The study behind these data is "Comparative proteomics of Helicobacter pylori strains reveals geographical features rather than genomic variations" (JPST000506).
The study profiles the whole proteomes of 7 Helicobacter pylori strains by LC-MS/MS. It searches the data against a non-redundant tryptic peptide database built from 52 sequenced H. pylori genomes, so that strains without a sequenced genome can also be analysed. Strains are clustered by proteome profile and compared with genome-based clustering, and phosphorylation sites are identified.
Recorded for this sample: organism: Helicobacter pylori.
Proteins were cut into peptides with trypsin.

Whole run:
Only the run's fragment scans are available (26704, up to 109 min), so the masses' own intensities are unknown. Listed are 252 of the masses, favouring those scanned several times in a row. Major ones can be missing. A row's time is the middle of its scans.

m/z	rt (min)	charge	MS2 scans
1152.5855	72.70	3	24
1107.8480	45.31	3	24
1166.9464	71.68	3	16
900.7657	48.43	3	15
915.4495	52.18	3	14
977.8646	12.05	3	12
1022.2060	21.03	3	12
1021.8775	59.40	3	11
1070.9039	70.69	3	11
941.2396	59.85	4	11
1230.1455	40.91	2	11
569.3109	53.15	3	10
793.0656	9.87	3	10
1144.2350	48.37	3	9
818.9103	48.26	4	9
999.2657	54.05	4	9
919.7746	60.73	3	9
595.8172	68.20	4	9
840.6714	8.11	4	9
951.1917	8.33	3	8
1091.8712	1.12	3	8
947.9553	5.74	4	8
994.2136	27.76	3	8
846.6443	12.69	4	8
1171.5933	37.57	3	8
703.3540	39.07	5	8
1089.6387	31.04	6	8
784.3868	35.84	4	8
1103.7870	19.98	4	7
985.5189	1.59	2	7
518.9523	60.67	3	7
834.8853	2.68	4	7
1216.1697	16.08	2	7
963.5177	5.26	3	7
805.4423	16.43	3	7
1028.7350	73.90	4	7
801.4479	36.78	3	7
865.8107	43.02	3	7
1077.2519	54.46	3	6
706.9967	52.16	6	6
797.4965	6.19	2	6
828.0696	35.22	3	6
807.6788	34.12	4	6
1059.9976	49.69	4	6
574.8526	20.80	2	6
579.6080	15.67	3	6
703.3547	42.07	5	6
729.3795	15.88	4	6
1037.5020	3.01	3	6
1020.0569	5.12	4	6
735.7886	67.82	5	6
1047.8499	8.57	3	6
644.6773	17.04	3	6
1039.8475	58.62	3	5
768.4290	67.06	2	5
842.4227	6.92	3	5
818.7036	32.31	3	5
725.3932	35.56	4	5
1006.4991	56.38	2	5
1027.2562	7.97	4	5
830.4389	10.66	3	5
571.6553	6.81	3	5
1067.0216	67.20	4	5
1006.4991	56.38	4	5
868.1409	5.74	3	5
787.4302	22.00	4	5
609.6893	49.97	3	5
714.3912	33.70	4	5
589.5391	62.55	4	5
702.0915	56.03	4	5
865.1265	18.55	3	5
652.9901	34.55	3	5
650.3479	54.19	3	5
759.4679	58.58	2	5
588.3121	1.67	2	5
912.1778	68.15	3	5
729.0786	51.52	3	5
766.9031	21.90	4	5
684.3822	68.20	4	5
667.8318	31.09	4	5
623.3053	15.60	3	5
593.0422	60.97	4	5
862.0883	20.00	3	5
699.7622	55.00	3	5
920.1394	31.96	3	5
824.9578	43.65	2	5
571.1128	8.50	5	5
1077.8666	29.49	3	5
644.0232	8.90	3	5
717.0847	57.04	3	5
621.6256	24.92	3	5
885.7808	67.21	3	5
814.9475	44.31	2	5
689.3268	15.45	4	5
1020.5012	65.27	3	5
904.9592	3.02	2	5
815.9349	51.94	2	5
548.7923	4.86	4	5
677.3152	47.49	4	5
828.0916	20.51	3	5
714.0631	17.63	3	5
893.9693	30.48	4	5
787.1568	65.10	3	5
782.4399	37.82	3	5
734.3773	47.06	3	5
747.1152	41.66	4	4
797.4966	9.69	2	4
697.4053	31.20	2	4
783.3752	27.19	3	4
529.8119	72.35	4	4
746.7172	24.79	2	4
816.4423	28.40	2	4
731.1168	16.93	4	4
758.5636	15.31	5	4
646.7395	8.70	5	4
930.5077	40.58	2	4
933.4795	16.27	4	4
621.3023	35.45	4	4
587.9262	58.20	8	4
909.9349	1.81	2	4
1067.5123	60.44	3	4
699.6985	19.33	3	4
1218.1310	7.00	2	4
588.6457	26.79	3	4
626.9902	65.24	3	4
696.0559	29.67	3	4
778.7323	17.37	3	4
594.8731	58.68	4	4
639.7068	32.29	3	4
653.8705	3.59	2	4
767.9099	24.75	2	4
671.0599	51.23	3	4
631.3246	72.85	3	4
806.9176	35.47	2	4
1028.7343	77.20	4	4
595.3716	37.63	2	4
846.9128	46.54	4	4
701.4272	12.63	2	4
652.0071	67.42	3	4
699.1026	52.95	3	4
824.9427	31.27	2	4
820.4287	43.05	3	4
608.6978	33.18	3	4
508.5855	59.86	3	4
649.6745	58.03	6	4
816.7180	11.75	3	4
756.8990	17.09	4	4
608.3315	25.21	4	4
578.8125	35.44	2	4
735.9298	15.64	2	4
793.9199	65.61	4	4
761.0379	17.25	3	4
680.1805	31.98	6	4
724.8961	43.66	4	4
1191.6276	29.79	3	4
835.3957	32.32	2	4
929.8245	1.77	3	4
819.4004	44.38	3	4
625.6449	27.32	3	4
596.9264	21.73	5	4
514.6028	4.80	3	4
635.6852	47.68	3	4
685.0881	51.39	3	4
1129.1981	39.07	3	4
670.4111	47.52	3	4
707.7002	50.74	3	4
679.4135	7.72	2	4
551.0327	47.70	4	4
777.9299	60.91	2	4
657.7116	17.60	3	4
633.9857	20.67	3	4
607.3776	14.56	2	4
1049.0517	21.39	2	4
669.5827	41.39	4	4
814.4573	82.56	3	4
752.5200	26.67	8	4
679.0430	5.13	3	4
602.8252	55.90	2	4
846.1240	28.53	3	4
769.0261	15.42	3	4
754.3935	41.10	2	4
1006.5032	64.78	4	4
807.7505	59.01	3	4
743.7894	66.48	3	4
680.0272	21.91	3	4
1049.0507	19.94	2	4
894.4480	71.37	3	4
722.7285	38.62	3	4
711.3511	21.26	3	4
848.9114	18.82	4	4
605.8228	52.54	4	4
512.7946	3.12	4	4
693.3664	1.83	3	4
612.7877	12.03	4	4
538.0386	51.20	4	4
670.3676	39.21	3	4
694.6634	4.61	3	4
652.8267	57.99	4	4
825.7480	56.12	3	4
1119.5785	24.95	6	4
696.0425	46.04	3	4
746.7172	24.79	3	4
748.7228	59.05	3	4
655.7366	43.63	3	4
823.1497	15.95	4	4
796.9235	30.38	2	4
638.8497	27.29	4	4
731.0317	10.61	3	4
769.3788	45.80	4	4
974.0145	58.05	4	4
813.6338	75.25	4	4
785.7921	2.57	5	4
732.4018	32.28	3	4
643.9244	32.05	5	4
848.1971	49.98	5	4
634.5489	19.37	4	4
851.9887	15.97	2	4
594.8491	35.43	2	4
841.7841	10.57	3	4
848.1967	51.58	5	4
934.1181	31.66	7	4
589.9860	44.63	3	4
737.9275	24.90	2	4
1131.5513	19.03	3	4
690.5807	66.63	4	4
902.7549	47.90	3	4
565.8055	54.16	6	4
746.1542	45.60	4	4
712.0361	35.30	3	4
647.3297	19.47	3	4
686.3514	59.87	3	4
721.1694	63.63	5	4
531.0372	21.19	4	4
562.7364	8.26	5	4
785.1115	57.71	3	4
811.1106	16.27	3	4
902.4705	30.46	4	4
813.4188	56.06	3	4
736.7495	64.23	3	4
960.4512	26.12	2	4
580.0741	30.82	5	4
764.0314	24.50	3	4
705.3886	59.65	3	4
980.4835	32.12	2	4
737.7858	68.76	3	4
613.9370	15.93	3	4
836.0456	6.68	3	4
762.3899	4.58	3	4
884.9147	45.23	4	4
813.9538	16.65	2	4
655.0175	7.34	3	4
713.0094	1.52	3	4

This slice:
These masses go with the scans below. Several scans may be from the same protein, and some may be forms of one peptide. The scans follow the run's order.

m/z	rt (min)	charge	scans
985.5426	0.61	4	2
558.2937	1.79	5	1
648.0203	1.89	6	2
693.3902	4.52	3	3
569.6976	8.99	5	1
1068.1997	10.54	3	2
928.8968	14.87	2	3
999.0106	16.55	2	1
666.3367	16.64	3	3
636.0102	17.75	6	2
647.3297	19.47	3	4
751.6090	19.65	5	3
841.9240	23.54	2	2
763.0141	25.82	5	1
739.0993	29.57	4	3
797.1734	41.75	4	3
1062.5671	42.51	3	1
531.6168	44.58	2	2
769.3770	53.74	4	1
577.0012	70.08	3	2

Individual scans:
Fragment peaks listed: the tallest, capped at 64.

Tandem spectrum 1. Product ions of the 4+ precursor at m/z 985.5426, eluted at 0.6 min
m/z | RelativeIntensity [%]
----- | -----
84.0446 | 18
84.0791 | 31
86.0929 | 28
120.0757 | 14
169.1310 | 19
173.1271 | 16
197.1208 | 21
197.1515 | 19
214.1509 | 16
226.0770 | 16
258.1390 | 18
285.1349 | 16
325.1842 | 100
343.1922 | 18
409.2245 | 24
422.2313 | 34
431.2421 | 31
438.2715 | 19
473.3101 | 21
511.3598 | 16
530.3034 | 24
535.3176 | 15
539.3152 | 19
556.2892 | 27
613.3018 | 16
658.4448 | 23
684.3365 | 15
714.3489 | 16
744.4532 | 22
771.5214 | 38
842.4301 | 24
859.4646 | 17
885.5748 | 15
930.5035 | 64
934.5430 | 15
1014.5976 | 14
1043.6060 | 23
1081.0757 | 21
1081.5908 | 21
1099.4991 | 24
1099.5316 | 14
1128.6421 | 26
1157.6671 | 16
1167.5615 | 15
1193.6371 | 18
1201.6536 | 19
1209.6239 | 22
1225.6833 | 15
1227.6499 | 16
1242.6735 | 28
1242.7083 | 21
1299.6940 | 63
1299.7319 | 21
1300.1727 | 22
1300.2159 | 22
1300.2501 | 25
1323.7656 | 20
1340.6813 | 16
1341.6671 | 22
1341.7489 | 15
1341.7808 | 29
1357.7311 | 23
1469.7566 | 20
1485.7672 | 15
Match: (cam)-KLIVFLNENNVPVQLTSISAPEHKFEGLTQIFQK, probability 20%; alternatively K(cam)LIVFLNENNVPVQLTSISAPEHKFEGLTQIFQK, probability 15%
These differ only in where the modification sits.
Peaks accounted for (first sequence): 325.1842 [internal PVQ], 930.5035 [y16++], 1299.6940 [y23++], 771.5214 [b6], 422.2313 [y3], 84.0791 [imm(K-NH3)], 1242.6735 [b10], 556.2892 [b9-NH3++], 1128.6421 [b9], 842.4301 [y14-H2O++], 658.4448 [b5], 1300.2159 [y23++ isotope], 473.3101 [internal LIVF], 1081.5908 [y19++ isotope], 1081.0757 [y19++], 1323.7656 [b11-H2O], 438.2715 [internal PVQL], 539.3152 [internal PVQLT], 1201.6536 [y21++], 258.1390 [y2-NH3], 343.1922 [internal QLT], 1193.6371 [y10-NH3], 84.0446 [imm(E-H2O)], 511.3598 [b4], 1340.6813 [y24-NH3++], 934.5430 [y8], 1225.6833 [b10-NH3], 535.3176 [y4], 885.5748 [b7], 1341.7489 [b11], 1014.5976 [b8]

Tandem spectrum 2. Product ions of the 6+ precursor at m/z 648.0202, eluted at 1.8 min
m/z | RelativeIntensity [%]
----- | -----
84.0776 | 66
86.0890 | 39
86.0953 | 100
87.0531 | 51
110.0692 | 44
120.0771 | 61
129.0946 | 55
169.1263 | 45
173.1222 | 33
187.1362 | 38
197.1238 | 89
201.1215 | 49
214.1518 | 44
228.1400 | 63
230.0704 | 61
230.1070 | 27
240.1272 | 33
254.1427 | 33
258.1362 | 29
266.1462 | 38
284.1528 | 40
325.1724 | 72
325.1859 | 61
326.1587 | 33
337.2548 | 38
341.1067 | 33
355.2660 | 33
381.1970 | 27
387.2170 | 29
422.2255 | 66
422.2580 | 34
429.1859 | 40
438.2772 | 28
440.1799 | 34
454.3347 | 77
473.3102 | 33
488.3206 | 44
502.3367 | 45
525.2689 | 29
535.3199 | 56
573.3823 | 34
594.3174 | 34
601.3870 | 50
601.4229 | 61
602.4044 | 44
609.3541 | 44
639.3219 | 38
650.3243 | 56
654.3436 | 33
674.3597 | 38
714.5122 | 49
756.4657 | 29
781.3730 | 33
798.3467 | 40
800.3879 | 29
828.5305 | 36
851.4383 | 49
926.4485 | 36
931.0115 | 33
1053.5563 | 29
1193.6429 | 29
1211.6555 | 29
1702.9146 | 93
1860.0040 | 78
Match: KLIVFLNENN(deam)VPVQLTSISAPEHKFEGLTQIFQK, probability 30%; alternatively KLIVFLNENNVPVQLTSISAPEHKFEGLTQIFQK isolated at M+1, probability 20%; alternatively KLIVFLNEN(deam)NVPVQLTSISAPEHKFEGLTQIFQK, probability 20%; alternatively KLIVFLNENNVPVQ(deam)LTSISAPEHKFEGLTQIFQK, probability 5%
Peaks accounted for (first sequence): 86.0953 [imm(L/I)], 1860.0040 [y16], 454.3347 [b4], 84.0776 [imm(K-NH3)], 422.2255 [y3], 120.0771 [imm(F)], 325.1859 [internal PVQ], 601.4229 [b5], 535.3199 [y4], 87.0531 [imm(N)], 714.5122 [b6], 851.4383 [y14++], 169.1263 [b3-H2O++], 110.0692 [imm(H)], 639.3219 [internal PEHKF], 337.2548 [b3-H2O], 828.5305 [b7], 355.2660 [b3], 473.3102 [internal LIVF], 258.1362 [y2-NH3], 1193.6429 [y10-NH3]

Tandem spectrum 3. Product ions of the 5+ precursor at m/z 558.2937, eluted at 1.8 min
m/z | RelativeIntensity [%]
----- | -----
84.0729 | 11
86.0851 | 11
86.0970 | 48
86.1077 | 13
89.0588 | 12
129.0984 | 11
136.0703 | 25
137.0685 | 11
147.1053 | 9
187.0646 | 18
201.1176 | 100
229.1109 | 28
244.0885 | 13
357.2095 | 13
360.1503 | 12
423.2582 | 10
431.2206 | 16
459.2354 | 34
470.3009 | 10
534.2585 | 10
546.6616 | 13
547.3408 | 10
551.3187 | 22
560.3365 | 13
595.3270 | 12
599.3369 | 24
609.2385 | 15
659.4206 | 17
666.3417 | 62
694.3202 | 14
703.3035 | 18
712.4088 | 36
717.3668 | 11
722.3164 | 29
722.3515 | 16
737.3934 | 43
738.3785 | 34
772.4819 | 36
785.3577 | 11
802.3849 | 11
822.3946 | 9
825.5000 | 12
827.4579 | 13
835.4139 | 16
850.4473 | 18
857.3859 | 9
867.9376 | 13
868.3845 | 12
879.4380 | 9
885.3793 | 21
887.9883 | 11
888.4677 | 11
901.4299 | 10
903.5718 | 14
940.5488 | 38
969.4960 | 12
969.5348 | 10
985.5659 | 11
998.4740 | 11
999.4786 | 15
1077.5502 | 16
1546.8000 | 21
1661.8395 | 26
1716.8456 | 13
Match: DILDKIELIGNENHGLYLADQYIK, probability 90%
Peaks accounted for: 201.1176 [a2], 666.3417 [y5], 86.0970 [imm(L/I)], 737.3934 [y6], 940.5488 [b8], 229.1109 [b2], 1661.8395 [b15], 551.3187 [y4], 1546.8000 [y13-NH3], 850.4473 [y7], 244.0885 [internal NE], 827.4579 [b7], 867.9376 [y15++], 1716.8456 [y15-H2O], 357.2095 [internal LDK], 969.4960 [b17++], 887.9883 [b16++], 129.0984 [y1-H2O], 423.2582 [y3], 470.3009 [internal ILDK], 822.3946 [b15-H2O++], 879.4380 [b16-NH3++]

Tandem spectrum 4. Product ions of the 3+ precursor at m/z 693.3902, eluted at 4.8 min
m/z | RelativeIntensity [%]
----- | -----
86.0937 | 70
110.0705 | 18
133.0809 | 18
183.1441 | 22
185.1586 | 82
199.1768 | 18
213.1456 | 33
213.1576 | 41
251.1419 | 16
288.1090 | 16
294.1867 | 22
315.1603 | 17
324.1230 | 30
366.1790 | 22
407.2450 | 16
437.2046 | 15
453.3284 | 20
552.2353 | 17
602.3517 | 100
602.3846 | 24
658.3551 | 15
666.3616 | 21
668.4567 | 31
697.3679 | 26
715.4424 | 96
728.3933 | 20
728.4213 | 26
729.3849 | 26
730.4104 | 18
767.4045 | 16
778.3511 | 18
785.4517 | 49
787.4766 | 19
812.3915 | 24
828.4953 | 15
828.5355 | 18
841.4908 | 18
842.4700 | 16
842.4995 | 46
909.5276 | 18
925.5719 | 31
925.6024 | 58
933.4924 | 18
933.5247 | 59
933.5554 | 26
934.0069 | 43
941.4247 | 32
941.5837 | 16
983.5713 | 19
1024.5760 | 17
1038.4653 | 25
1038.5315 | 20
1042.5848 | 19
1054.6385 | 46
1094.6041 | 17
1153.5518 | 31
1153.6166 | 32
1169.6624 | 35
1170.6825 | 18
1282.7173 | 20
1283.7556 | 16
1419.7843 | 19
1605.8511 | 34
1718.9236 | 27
Match: IVFLGEHLDEPIISNLIR, probability 99%
Peaks accounted for: 602.3517 [y5], 715.4424 [y6], 185.1586 [a2], 86.0937 [imm(L/I)], 933.5247 [y16++], 1054.6385 [y9], 213.1576 [b2], 1169.6624 [y10], 1605.8511 [y14], 1153.6166 [b10], 925.5719 [y8], 324.1230 [internal GEH], 1718.9236 [y15], 366.1790 [internal HLD], 1282.7173 [y11], 1419.7843 [y12], 110.0705 [imm(H)], 1170.6825 [y10 isotope], 909.5276 [b8], 828.5355 [y7], 1024.5760 [b9], 315.1603 [internal ISN]

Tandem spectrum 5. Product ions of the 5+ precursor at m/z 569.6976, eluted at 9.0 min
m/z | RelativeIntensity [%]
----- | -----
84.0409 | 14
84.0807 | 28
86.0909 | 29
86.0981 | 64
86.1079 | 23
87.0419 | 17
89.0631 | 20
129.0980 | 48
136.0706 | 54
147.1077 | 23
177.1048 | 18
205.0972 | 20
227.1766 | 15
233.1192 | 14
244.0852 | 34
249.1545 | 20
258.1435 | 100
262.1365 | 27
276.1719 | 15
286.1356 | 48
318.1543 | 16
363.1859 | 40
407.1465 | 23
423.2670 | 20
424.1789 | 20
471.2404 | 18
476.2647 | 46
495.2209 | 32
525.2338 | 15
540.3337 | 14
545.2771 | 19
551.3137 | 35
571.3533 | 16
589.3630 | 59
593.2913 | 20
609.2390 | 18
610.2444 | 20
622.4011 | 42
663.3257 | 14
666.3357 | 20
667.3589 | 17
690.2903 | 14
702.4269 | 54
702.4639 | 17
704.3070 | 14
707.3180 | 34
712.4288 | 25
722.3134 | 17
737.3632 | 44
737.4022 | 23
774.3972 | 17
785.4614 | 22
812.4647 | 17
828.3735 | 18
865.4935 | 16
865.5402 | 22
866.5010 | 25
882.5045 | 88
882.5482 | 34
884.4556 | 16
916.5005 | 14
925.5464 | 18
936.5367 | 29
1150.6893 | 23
Match: (cam)-DILDKIELIGNENHGLYLADQYIK, probability 35%
Peaks accounted for: 258.1435 [a2], 86.0981 [imm(L/I)], 129.0980 [y1-H2O], 286.1356 [b2], 551.3137 [y4], 84.0807 [imm(K-NH3)], 407.1465 [internal DQY], 147.1077 [y1], 737.4022 [y6], 423.2670 [y3], 666.3357 [y5], 884.4556 [b7], 276.1719 [y4++], 84.0409 [imm(E-H2O)], 916.5005 [b16++]

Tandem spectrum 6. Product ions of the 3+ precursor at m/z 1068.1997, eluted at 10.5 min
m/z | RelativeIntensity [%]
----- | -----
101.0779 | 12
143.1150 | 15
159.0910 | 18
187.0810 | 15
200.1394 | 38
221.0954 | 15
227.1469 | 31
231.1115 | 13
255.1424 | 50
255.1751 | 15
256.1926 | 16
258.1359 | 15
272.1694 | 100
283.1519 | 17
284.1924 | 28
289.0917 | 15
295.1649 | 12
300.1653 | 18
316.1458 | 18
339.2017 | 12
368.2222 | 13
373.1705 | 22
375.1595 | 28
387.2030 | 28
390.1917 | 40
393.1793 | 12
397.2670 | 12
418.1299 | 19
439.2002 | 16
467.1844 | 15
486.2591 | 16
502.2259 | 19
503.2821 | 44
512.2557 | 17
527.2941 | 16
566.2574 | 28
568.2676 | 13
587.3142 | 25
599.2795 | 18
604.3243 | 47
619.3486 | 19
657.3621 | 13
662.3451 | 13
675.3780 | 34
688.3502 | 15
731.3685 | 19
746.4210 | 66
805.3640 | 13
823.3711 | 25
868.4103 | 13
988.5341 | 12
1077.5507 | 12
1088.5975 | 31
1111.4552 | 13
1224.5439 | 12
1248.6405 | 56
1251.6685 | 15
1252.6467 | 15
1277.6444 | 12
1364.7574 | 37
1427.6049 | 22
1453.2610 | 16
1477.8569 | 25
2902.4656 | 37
Match: WLSDLC(cam)QEQGIEHEIIYTKIAATINEK, probability 50%; alternatively WLSDLC(cam)KEQGIEHEIIYTQIAATINEK, probability 25%; alternatively WLSDLC(cam)QEQGIEHEIIYTQIAATINEK, probability 10%
The evidence is split between these peptides.
Peaks accounted for (first sequence): 272.1694 [a2], 746.4210 [y7], 604.3243 [y5], 503.2821 [y4], 390.1917 [y3], 1364.7574 [y12], 675.3780 [y6], 1088.5975 [y10], 387.2030 [b3], 587.3142 [y5-NH3], 1477.8569 [y13], 373.1705 [y3-NH3], 418.1299 [internal C(cam)QE], 502.2259 [b4], 159.0910 [imm(W)], 300.1653 [b2], 316.1458 [internal LSD], 486.2591 [y4-NH3], 1251.6685 [y11], 187.0810 [y3-NH3++], 258.1359 [y2-H2O], 289.0917 [internal C(cam)Q], 657.3621 [y6-H2O], 1077.5507 [y19-NH3++]

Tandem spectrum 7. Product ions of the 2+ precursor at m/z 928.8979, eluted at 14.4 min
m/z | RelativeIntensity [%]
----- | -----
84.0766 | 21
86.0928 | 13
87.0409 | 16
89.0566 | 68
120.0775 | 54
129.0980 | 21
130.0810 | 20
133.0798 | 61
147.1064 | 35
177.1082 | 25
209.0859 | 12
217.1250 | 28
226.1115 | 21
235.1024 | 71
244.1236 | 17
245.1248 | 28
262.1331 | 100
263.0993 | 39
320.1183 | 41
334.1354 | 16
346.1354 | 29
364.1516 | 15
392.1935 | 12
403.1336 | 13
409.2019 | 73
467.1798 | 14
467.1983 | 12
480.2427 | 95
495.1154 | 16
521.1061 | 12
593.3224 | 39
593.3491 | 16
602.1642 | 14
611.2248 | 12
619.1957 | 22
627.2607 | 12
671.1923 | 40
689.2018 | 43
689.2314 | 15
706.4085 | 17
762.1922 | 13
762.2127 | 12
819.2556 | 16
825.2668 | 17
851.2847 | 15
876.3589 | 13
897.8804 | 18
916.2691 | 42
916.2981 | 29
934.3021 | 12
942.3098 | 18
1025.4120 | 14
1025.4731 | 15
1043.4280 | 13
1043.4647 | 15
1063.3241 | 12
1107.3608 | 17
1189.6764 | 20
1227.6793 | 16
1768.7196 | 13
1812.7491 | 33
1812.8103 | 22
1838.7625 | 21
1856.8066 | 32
Match: unknown

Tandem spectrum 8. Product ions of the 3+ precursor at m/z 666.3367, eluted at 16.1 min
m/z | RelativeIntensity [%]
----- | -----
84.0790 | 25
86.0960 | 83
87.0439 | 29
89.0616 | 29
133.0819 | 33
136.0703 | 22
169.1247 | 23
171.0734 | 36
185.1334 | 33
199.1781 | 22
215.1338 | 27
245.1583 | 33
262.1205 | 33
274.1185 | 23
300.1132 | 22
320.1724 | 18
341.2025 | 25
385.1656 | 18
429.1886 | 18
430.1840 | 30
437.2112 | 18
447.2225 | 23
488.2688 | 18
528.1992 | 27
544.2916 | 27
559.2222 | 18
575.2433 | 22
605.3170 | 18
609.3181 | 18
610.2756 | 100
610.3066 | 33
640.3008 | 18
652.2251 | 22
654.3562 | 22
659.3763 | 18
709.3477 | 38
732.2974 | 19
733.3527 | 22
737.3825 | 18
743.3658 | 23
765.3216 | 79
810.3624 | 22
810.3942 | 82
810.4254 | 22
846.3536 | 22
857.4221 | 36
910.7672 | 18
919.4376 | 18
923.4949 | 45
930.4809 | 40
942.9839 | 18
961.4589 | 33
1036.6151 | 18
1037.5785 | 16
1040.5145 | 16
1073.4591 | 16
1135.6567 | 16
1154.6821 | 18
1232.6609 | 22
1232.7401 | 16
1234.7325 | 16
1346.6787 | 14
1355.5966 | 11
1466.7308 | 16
Match: DMGSFNIPVIITVYQD(cam)K, probability 55%; alternatively DMGSFNIPVIITVYQDK(cam), probability 15%
These differ only in where the modification sits.
Peaks accounted for (first sequence): 610.2756 [y4], 86.0960 [imm(L/I)], 810.3942 [y6], 765.3216 [b7], 923.4949 [y7], 709.3477 [y5], 961.4589 [b9], 430.1840 [y3-NH3], 84.0790 [imm(K-NH3)], 447.2225 [y3], 652.2251 [b6], 1232.6609 [y10], 1135.6567 [y9]

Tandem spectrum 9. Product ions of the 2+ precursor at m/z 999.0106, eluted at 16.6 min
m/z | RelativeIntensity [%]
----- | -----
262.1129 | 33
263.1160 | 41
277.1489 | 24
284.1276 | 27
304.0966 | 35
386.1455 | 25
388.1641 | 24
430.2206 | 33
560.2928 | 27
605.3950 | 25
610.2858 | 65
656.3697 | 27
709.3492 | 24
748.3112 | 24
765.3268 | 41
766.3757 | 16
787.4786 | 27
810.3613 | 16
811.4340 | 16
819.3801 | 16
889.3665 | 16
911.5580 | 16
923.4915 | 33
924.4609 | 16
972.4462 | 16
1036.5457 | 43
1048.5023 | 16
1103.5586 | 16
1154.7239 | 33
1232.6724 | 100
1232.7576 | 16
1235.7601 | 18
Match: DMGSFNIPVIITVYQD(cam)K, probability 35%
Peaks accounted for: 1232.6724 [y10], 610.2858 [y4], 1036.5457 [y8], 765.3268 [b7], 304.0966 [b3], 923.4915 [y7], 709.3492 [y5], 748.3112 [b7-NH3]

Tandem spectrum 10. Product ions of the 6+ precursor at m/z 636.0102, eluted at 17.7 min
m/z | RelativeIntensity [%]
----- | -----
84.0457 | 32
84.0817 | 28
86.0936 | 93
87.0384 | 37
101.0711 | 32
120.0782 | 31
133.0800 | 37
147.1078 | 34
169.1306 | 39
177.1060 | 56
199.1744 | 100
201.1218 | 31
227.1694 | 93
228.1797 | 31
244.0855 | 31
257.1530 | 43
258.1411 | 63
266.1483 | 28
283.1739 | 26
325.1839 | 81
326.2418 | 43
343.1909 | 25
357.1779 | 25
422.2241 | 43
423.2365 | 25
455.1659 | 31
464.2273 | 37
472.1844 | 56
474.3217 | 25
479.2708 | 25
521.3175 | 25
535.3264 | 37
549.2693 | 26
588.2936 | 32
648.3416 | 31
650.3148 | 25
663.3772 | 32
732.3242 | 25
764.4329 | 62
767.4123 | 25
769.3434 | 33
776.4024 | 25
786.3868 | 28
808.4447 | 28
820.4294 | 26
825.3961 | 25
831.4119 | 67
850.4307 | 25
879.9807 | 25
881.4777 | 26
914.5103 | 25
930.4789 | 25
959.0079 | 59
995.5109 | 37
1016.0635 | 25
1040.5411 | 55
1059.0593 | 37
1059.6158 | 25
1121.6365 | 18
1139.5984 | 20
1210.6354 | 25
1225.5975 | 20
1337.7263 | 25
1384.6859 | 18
Match: LIVFLNENNVPVQLTSISAPEH(cam)KFEGLTQIFQK, probability 25%; alternatively LIVFLNENNVPVQLTSISAPEHK(cam)FEGLTQIFQK, probability 10%; alternatively LIVFLNENNVPVQLTSISAPE(cam)HKFEGLTQIFQK, probability 5%
These differ only in where the modification sits.
Peaks accounted for (first sequence): 199.1744 [a2], 86.0936 [imm(L/I)], 227.1694 [b2], 325.1839 [internal PVQ], 831.4119 [y13++], 258.1411 [y2-NH3], 764.4329 [y6], 959.0079 [y16++], 1040.5411 [b9-NH3], 326.2418 [b3], 422.2241 [y3], 535.3264 [y4], 1059.0593 [y18++], 147.1078 [y1], 84.0457 [imm(E-H2O)], 101.0711 [imm(Q)], 663.3772 [y5], 201.1218 [internal SI], 120.0782 [imm(F)], 84.0817 [imm(K-NH3)], 549.2693 [internal PEH(cam)K], 820.4294 [y21+++], 879.9807 [y14++], 343.1909 [internal QLT], 357.1779 [internal LNE], 1210.6354 [y10], 1139.5984 [b10-NH3]

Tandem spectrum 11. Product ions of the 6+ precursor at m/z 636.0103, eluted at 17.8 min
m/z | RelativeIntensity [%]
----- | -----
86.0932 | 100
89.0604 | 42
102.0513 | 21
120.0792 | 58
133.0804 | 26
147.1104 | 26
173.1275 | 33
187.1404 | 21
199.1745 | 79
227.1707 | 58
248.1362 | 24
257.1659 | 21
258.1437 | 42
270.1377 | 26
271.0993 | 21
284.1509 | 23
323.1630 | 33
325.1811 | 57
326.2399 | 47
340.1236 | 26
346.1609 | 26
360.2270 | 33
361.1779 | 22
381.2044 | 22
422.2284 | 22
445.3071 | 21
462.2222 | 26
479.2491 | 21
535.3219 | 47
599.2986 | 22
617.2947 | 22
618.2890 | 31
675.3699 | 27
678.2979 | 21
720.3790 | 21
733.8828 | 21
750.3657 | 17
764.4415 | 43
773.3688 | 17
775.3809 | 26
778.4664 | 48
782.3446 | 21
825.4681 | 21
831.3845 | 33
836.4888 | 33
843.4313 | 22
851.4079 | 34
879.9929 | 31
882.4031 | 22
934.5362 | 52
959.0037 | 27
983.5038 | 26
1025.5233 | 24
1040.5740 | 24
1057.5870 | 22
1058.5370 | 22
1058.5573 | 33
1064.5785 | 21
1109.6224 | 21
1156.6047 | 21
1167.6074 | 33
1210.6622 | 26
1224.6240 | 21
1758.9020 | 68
Match: LIVFLNENNVPVQLTSISAPEH(cam)KFEGLTQIFQK, probability 25%; alternatively LIVFLNENNVPVQLTSISAPEHK(cam)FEGLTQIFQK, probability 10%; alternatively LIVFLNENNVPVQLTSISAPE(cam)HKFEGLTQIFQK, probability 5%
These differ only in where the modification sits.
Peaks accounted for (first sequence): 86.0932 [a1], 199.1745 [a2], 1758.9020 [y14], 120.0792 [imm(F)], 227.1707 [b2], 325.1811 [internal PVQ], 934.5362 [y8], 326.2399 [b3], 535.3219 [y4], 764.4415 [y6], 258.1437 [y2-NH3], 360.2270 [internal IVF], 879.9929 [y14++], 959.0037 [y16++], 147.1104 [y1], 1210.6622 [y10], 1040.5740 [b9-NH3], 1057.5870 [b9], 422.2284 [y3], 599.2986 [internal EH(cam)KF], 1109.6224 [y19++], 1156.6047 [b10]

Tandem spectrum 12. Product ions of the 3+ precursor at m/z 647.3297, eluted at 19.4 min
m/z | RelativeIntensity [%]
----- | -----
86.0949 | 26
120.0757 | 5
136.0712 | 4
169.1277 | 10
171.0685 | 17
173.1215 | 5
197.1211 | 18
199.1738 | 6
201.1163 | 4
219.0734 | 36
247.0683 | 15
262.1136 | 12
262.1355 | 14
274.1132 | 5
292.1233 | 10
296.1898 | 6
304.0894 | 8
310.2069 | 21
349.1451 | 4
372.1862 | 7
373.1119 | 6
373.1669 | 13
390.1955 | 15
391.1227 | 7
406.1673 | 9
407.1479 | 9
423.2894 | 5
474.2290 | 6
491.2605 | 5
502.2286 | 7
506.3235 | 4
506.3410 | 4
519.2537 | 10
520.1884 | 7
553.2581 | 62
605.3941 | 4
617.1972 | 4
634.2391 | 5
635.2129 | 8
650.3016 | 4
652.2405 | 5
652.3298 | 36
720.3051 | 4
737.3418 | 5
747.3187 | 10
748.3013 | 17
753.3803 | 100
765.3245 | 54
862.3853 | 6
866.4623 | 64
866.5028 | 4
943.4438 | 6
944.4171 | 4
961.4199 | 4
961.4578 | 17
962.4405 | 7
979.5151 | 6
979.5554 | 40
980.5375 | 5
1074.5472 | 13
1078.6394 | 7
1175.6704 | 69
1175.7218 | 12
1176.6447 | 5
Match: DMGSFNIPVIITVYQDK, probability 99%
Peaks accounted for: 753.3803 [y6], 1175.6704 [y10], 866.4623 [y7], 553.2581 [y4], 765.3245 [b7], 979.5554 [y8], 219.0734 [a2], 652.3298 [y5], 86.0949 [imm(L/I)], 961.4578 [b9], 748.3013 [b7-NH3], 390.1955 [y3], 247.0683 [b2], 262.1355 [y2], 1074.5472 [b10], 373.1669 [y3-NH3], 747.3187 [b7-H2O], 406.1673 [internal GSFN], 304.0894 [b3], 635.2129 [b6-NH3], 391.1227 [b4], 520.1884 [b5-H2O], 1078.6394 [y9], 372.1862 [y3-H2O], 943.4438 [b9-H2O], 373.1119 [b4-H2O], 862.3853 [b8], 634.2391 [b6-H2O], 652.2405 [b6], 349.1451 [internal SFN], 944.4171 [b9-NH3]

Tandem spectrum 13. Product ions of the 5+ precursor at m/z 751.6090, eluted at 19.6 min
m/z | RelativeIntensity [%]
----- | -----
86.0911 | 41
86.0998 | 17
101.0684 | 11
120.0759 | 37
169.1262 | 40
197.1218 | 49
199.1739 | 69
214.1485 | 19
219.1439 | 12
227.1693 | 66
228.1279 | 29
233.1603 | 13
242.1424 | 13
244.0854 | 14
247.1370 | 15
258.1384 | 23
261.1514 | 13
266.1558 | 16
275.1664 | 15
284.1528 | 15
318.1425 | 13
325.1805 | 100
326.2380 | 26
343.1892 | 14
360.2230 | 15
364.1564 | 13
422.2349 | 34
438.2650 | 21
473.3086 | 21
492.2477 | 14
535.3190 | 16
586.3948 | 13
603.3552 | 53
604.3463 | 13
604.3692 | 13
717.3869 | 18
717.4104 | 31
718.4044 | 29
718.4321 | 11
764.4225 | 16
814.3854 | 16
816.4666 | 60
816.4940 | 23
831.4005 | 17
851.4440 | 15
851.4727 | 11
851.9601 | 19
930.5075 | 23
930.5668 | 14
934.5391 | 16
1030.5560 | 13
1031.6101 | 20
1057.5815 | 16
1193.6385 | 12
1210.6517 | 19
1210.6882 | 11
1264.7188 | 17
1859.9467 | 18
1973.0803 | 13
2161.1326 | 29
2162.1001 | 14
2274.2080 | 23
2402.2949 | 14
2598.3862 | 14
Match: LIVFLNENNVPVQLTSISAPEHKFEGLTQIFQK, probability 99%
Peaks accounted for: 325.1805 [internal PVQ], 199.1739 [a2], 227.1693 [b2], 422.2349 [y3], 2161.1326 [y19], 326.2380 [b3], 930.5075 [y16++], 258.1384 [y2-NH3], 2274.2080 [y20], 473.3086 [b4], 438.2650 [internal PVQL], 1210.6517 [y10], 851.9601 [y14++ isotope], 1859.9467 [y16], 86.0998 [a1], 1057.5815 [b9], 535.3190 [y4], 934.5391 [y8], 764.4225 [y6], 851.4440 [y14++], 360.2230 [internal IVF], 275.1664 [y2], 492.2477 [internal PEHK], 2598.3862 [y23], 2402.2949 [y21], 364.1564 [internal PEH], 586.3948 [b5], 1030.5560 [y18++], 1973.0803 [y17], 1193.6385 [y10-NH3], 101.0684 [imm(Q)]

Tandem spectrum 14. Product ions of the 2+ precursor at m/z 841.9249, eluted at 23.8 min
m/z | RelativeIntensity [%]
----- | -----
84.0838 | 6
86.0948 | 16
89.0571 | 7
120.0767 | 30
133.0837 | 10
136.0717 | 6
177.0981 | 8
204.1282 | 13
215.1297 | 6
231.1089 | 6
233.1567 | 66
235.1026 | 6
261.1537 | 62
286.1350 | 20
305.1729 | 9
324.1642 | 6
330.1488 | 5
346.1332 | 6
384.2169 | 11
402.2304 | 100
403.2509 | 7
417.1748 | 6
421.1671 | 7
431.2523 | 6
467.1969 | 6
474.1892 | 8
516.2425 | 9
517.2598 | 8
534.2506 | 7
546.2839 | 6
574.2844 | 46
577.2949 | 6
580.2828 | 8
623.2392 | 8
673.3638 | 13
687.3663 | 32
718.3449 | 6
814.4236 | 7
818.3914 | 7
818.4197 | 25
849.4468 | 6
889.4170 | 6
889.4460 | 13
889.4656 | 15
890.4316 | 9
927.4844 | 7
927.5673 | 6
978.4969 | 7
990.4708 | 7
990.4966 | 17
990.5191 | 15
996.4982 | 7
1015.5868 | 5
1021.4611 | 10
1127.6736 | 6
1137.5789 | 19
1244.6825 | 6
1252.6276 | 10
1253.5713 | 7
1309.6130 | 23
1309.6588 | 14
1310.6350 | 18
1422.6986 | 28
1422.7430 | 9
Match: FLIGDFTAMIGDPTGK, probability 99%
Peaks accounted for: 402.2304 [y4], 233.1567 [a2], 261.1537 [b2], 574.2844 [y6], 687.3663 [y7], 120.0767 [a1], 1422.6986 [y14], 818.4197 [y8], 1309.6130 [y13], 286.1350 [internal IGD], 1137.5789 [y11], 1310.6350 [y13 isotope], 990.4966 [y10], 86.0948 [imm(L/I)], 204.1282 [y2], 889.4460 [y9], 384.2169 [y4-H2O], 1252.6276 [y12], 305.1729 [y3], 517.2598 [y5], 996.4982 [b9], 978.4969 [b9-H2O], 421.1671 [internal GDFT], 417.1748 [internal MIGD], 546.2839 [b5], 431.2523 [b4], 84.0838 [imm(K-NH3)]

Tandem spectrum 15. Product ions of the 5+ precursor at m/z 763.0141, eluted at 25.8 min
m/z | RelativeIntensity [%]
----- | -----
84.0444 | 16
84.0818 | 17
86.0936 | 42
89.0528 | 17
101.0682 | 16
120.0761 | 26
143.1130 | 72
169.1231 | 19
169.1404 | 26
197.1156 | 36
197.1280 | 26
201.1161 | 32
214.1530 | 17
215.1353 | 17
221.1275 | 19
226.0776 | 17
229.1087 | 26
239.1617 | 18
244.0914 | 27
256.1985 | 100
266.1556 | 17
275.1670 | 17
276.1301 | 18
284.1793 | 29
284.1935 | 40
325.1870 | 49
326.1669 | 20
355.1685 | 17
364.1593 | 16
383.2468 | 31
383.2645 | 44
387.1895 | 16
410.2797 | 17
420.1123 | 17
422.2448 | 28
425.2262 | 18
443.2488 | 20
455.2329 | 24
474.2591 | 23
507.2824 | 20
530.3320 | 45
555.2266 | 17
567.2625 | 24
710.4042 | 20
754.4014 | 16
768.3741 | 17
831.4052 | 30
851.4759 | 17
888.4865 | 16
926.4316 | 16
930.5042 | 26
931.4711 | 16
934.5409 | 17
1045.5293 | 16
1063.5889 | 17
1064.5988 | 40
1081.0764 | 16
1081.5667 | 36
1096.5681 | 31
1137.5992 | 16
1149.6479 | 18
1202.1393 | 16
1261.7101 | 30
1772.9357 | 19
Match: (cam)-LIVFLNENNVPVQLTSISAPEHKFEGLTQIFQK, probability 40%
Peaks accounted for: 256.1985 [a2], 143.1130 [a1], 325.1870 [internal PVQ], 530.3320 [b4], 383.2645 [b3], 86.0936 [imm(L/I)], 284.1935 [b2], 1081.5667 [y19++ isotope], 1096.5681 [b9-H2O], 422.2448 [y3], 930.5042 [y16++], 1772.9357 [y15], 84.0818 [imm(K-NH3)], 275.1670 [y2], 851.4759 [y14++], 768.3741 [internal PEHKFE], 934.5409 [y8], 1063.5889 [y9], 84.0444 [imm(E-H2O)], 1045.5293 [y9-H2O], 101.0682 [imm(Q)], 364.1593 [internal PEH], 1081.0764 [y19++], 1137.5992 [y20++]

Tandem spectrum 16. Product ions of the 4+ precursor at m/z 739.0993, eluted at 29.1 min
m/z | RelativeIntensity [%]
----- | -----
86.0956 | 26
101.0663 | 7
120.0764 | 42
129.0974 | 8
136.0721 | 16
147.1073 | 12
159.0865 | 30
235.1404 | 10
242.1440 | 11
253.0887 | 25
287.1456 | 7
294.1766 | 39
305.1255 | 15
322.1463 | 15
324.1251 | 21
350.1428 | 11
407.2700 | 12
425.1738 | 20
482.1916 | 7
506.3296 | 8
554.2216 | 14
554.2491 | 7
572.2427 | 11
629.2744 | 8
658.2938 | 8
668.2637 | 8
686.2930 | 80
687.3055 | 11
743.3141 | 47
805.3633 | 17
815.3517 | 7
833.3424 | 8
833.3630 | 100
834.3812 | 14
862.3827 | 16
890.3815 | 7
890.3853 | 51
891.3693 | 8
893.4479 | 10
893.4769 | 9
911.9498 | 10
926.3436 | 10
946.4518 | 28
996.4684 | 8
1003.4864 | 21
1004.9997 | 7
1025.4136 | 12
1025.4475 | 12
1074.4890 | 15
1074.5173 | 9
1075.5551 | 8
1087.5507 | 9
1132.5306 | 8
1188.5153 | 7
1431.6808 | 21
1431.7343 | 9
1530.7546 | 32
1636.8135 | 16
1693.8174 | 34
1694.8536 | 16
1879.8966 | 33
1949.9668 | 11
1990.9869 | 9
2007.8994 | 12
Match: DHATFNFLQWYVSEQH(cam)EEEVLFK, probability 65%
Peaks accounted for: 833.3630 [b7], 686.2930 [b6], 294.1766 [y2], 1693.8174 [y13], 1879.8966 [y14], 1530.7546 [y12], 946.4518 [b8], 86.0956 [imm(L/I)], 253.0887 [b2], 324.1251 [b3], 1431.6808 [y11], 425.1738 [b4], 805.3633 [b13++], 136.0721 [imm(Y)], 1074.4890 [b9], 407.2700 [y3], 147.1073 [y1], 2007.8994 [y15], 572.2427 [b5], 350.1428 [internal WY], 687.3055 [b6 isotope], 242.1440 [internal LQ], 893.4479 [y7], 1087.5507 [y8], 1990.9869 [y15-NH3], 506.3296 [y4], 668.2637 [b6-H2O], 658.2938 [a6], 554.2491 [b5-H2O], 815.3517 [b7-H2O]

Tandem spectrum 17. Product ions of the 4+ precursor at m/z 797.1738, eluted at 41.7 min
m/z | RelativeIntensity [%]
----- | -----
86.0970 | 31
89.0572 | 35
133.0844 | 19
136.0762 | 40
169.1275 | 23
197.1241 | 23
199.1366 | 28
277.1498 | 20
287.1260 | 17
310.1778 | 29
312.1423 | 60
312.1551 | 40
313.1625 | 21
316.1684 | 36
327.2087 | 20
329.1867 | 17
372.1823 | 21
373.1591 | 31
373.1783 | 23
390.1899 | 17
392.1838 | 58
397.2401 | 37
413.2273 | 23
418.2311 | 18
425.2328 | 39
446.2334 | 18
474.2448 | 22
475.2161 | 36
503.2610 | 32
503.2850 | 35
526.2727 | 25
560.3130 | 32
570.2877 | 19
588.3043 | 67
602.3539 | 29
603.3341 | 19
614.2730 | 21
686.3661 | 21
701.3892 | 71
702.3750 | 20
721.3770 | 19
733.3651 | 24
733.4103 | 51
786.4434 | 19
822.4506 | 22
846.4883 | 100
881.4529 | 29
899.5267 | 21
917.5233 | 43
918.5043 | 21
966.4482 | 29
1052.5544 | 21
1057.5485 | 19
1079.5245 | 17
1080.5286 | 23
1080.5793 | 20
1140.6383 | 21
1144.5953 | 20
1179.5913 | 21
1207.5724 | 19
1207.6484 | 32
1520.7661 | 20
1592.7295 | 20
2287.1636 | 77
Match: VVPVDIYLPGC(cam)APRPETLQYALMVLQDK, probability 90%
Peaks accounted for: 846.4883 [y7], 2287.1636 [y20], 701.3892 [internal PVDIYL], 588.3043 [internal PVDIY], 392.1838 [internal DIY], 917.5233 [y8], 136.0762 [imm(Y)], 312.1551 [internal PVD], 316.1684 [internal ALM], 503.2850 [y4], 86.0970 [imm(L/I)], 602.3539 [y5], 373.1783 [y3-NH3], 899.5267 [b8], 1080.5793 [y9], 786.4434 [b7]

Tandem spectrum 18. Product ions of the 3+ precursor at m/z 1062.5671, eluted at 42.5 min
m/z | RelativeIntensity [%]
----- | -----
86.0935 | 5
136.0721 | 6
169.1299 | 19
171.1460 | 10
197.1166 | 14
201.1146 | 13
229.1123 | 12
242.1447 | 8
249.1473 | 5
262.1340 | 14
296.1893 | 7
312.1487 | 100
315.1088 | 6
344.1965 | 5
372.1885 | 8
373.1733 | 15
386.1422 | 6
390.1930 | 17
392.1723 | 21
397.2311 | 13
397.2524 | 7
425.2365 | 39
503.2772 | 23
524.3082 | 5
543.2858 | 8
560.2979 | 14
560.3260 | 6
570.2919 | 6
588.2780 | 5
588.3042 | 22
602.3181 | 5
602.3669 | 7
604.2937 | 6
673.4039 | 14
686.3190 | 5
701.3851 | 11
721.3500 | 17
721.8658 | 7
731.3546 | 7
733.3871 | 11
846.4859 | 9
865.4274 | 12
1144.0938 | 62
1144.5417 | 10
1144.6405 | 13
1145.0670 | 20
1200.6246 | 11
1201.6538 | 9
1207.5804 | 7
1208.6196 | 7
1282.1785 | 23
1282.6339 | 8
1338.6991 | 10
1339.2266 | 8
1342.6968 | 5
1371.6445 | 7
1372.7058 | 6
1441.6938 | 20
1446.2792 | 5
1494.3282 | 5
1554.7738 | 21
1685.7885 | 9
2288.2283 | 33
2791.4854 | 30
The same neutral mass as scan 17, at another charge. Recurring here: that scan's y4, y5 and y7.
Match: VVPVDIYLPGC(cam)APRPETLQYALMVLQDK, probability 99%
Peaks accounted for: 1144.0938 [y20++], 425.2365 [internal PVDI], 2791.4854 [y24], 503.2772 [y4], 1282.1785 [y22++], 588.3042 [internal PVDIY], 390.1930 [y3], 373.1733 [y3-NH3], 262.1340 [y2], 733.3871 [y6], 701.3851 [internal PVDIYL], 1200.6246 [y21++], 171.1460 [a2], 1338.6991 [y23++], 846.4859 [y7], 372.1885 [y3-H2O], 602.3669 [y5], 1208.6196 [y10], 296.1893 [b3], 315.1088 [internal PGC(cam)], 1494.3282 [y26++], 344.1965 [internal LMV], 86.0935 [imm(L/I)]

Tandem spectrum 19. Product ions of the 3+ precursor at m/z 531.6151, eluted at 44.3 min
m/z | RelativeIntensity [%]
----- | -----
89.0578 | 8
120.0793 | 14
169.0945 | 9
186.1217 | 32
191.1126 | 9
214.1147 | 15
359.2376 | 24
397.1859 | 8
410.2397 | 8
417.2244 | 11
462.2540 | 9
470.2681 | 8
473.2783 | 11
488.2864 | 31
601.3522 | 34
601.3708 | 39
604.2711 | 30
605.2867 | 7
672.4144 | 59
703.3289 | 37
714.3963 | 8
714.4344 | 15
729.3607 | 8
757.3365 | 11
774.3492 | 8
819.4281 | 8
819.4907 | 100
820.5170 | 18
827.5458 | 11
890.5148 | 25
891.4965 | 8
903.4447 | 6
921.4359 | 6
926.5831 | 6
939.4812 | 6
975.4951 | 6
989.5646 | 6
Match: NVFENVAFALEIAR, probability 99%
Peaks accounted for: 819.4907 [y7], 672.4144 [y6], 601.3708 [y5], 703.3289 [b6], 186.1217 [a2], 488.2864 [y4], 604.2711 [b5], 890.5148 [y8], 359.2376 [y3], 214.1147 [b2], 120.0793 [imm(F)], 757.3365 [b7-NH3], 470.2681 [y4-H2O], 410.2397 [y7++], 774.3492 [b7], 903.4447 [b8-H2O], 921.4359 [b8], 975.4951 [b9-NH3], 989.5646 [y9]

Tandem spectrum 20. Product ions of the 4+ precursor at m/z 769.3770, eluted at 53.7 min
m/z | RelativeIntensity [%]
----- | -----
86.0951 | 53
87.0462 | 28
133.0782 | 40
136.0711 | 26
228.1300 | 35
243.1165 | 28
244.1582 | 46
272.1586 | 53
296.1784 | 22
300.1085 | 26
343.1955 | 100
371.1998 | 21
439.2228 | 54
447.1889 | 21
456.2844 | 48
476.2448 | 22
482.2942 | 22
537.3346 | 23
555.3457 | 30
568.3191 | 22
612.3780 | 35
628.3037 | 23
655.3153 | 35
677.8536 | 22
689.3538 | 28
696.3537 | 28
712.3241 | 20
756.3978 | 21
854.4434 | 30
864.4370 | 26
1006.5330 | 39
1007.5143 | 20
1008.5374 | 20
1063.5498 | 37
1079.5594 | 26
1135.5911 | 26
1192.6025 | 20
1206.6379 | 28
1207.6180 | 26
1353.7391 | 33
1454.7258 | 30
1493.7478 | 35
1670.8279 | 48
Match: (cam)-TIALVGLGDQDTYSETFAEGIFHIYEK, probability 40%
Peaks accounted for: 343.1955 [b3], 439.2228 [y3], 86.0951 [imm(L/I)], 272.1586 [b2], 456.2844 [b4], 1670.8279 [y14], 244.1582 [a2], 1006.5330 [y8], 228.1300 [internal GLG], 612.3780 [b6], 555.3457 [b5], 1454.7258 [y12], 689.3538 [y5], 1206.6379 [y10], 1135.5911 [y9], 537.3346 [b5-H2O], 1008.5374 [b10-NH3], 1007.5143 [b10-H2O]

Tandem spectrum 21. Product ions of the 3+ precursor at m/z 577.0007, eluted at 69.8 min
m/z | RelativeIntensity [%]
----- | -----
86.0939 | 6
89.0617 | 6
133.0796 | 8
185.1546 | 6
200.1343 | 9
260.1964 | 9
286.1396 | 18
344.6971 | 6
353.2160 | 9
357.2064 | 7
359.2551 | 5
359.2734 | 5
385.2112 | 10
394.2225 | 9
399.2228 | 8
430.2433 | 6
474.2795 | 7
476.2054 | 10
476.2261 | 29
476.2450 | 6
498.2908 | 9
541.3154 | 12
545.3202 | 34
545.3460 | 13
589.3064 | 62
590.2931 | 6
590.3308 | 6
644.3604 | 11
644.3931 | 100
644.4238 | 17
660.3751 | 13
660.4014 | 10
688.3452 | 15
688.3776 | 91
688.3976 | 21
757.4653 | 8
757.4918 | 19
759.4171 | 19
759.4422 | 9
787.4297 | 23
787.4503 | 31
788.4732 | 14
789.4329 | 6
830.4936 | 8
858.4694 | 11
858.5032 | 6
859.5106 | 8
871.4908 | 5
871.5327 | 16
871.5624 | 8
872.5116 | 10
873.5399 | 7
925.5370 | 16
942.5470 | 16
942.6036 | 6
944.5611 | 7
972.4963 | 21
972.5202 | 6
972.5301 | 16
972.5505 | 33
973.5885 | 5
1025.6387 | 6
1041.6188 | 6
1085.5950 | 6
Match: no reliable match

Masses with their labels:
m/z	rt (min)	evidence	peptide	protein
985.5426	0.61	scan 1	(cam)-KLIVFLNENNVPVQLTSISAPEHKFEGLTQIFQK (only a guess)	ftnA, if the peptide is right
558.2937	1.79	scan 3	DILDKIELIGNENHGLYLADQYIK	a variant or close relative of ftnA
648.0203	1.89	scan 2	KLIVFLNENN(deam)VPVQLTSISAPEHKFEGLTQIFQK (only a guess)	ftnA, if the peptide is right
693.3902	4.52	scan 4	IVFLGEHLDEPIISNLIR	a variant or close relative of metN
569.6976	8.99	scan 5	(cam)-DILDKIELIGNENHGLYLADQYIK (only a guess)	a variant or close relative of ftnA, if the peptide is right
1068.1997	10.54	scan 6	WLSDLC(cam)QEQGIEHEIIYTKIAATINEK (uncertain)	-
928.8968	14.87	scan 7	no label	-
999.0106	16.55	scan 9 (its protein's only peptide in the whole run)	DMGSFNIPVIITVYQD(cam)K (only a guess)	rplK, if the peptide is right (rests on one peptide)
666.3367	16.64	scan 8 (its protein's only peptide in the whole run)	DMGSFNIPVIITVYQD(cam)K (uncertain)	rplK, if the peptide is right (rests on one peptide)
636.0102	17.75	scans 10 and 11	LIVFLNENNVPVQLTSISAPEH(cam)KFEGLTQIFQK (only a guess)	ftnA, if the peptide is right
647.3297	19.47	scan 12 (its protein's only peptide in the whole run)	DMGSFNIPVIITVYQDK	rplK (rests on one peptide)
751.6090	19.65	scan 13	LIVFLNENNVPVQLTSISAPEHKFEGLTQIFQK	ftnA
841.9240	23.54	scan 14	FLIGDFTAMIGDPTGK	tyrS
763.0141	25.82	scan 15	(cam)-LIVFLNENNVPVQLTSISAPEHKFEGLTQIFQK (only a guess)	ftnA, if the peptide is right
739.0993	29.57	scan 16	DHATFNFLQWYVSEQH(cam)EEEVLFK (uncertain)	ftnA, if the peptide is right
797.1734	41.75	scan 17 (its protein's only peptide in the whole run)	VVPVDIYLPGC(cam)APRPETLQYALMVLQDK	nuoB (rests on one peptide)
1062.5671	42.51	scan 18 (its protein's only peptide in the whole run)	VVPVDIYLPGC(cam)APRPETLQYALMVLQDK	nuoB (rests on one peptide)
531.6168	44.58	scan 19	NVFENVAFALEIAR	metN
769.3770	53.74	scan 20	(cam)-TIALVGLGDQDTYSETFAEGIFHIYEK (only a guess)	a variant or close relative of fldA, if the peptide is right
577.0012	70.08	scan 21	no label	-

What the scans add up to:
- Scans 3 and 13: 2 peptides of Bacterial non-heme ferritin (ftnA, P52093) or of its close relatives. Scans 1, 2, 5, 10, 11, 15 and 16 may belong here too.
- Scans 4 and 19: 2 peptides of Methionine import ATP-binding protein MetN (metN, O26096) or of its close relatives.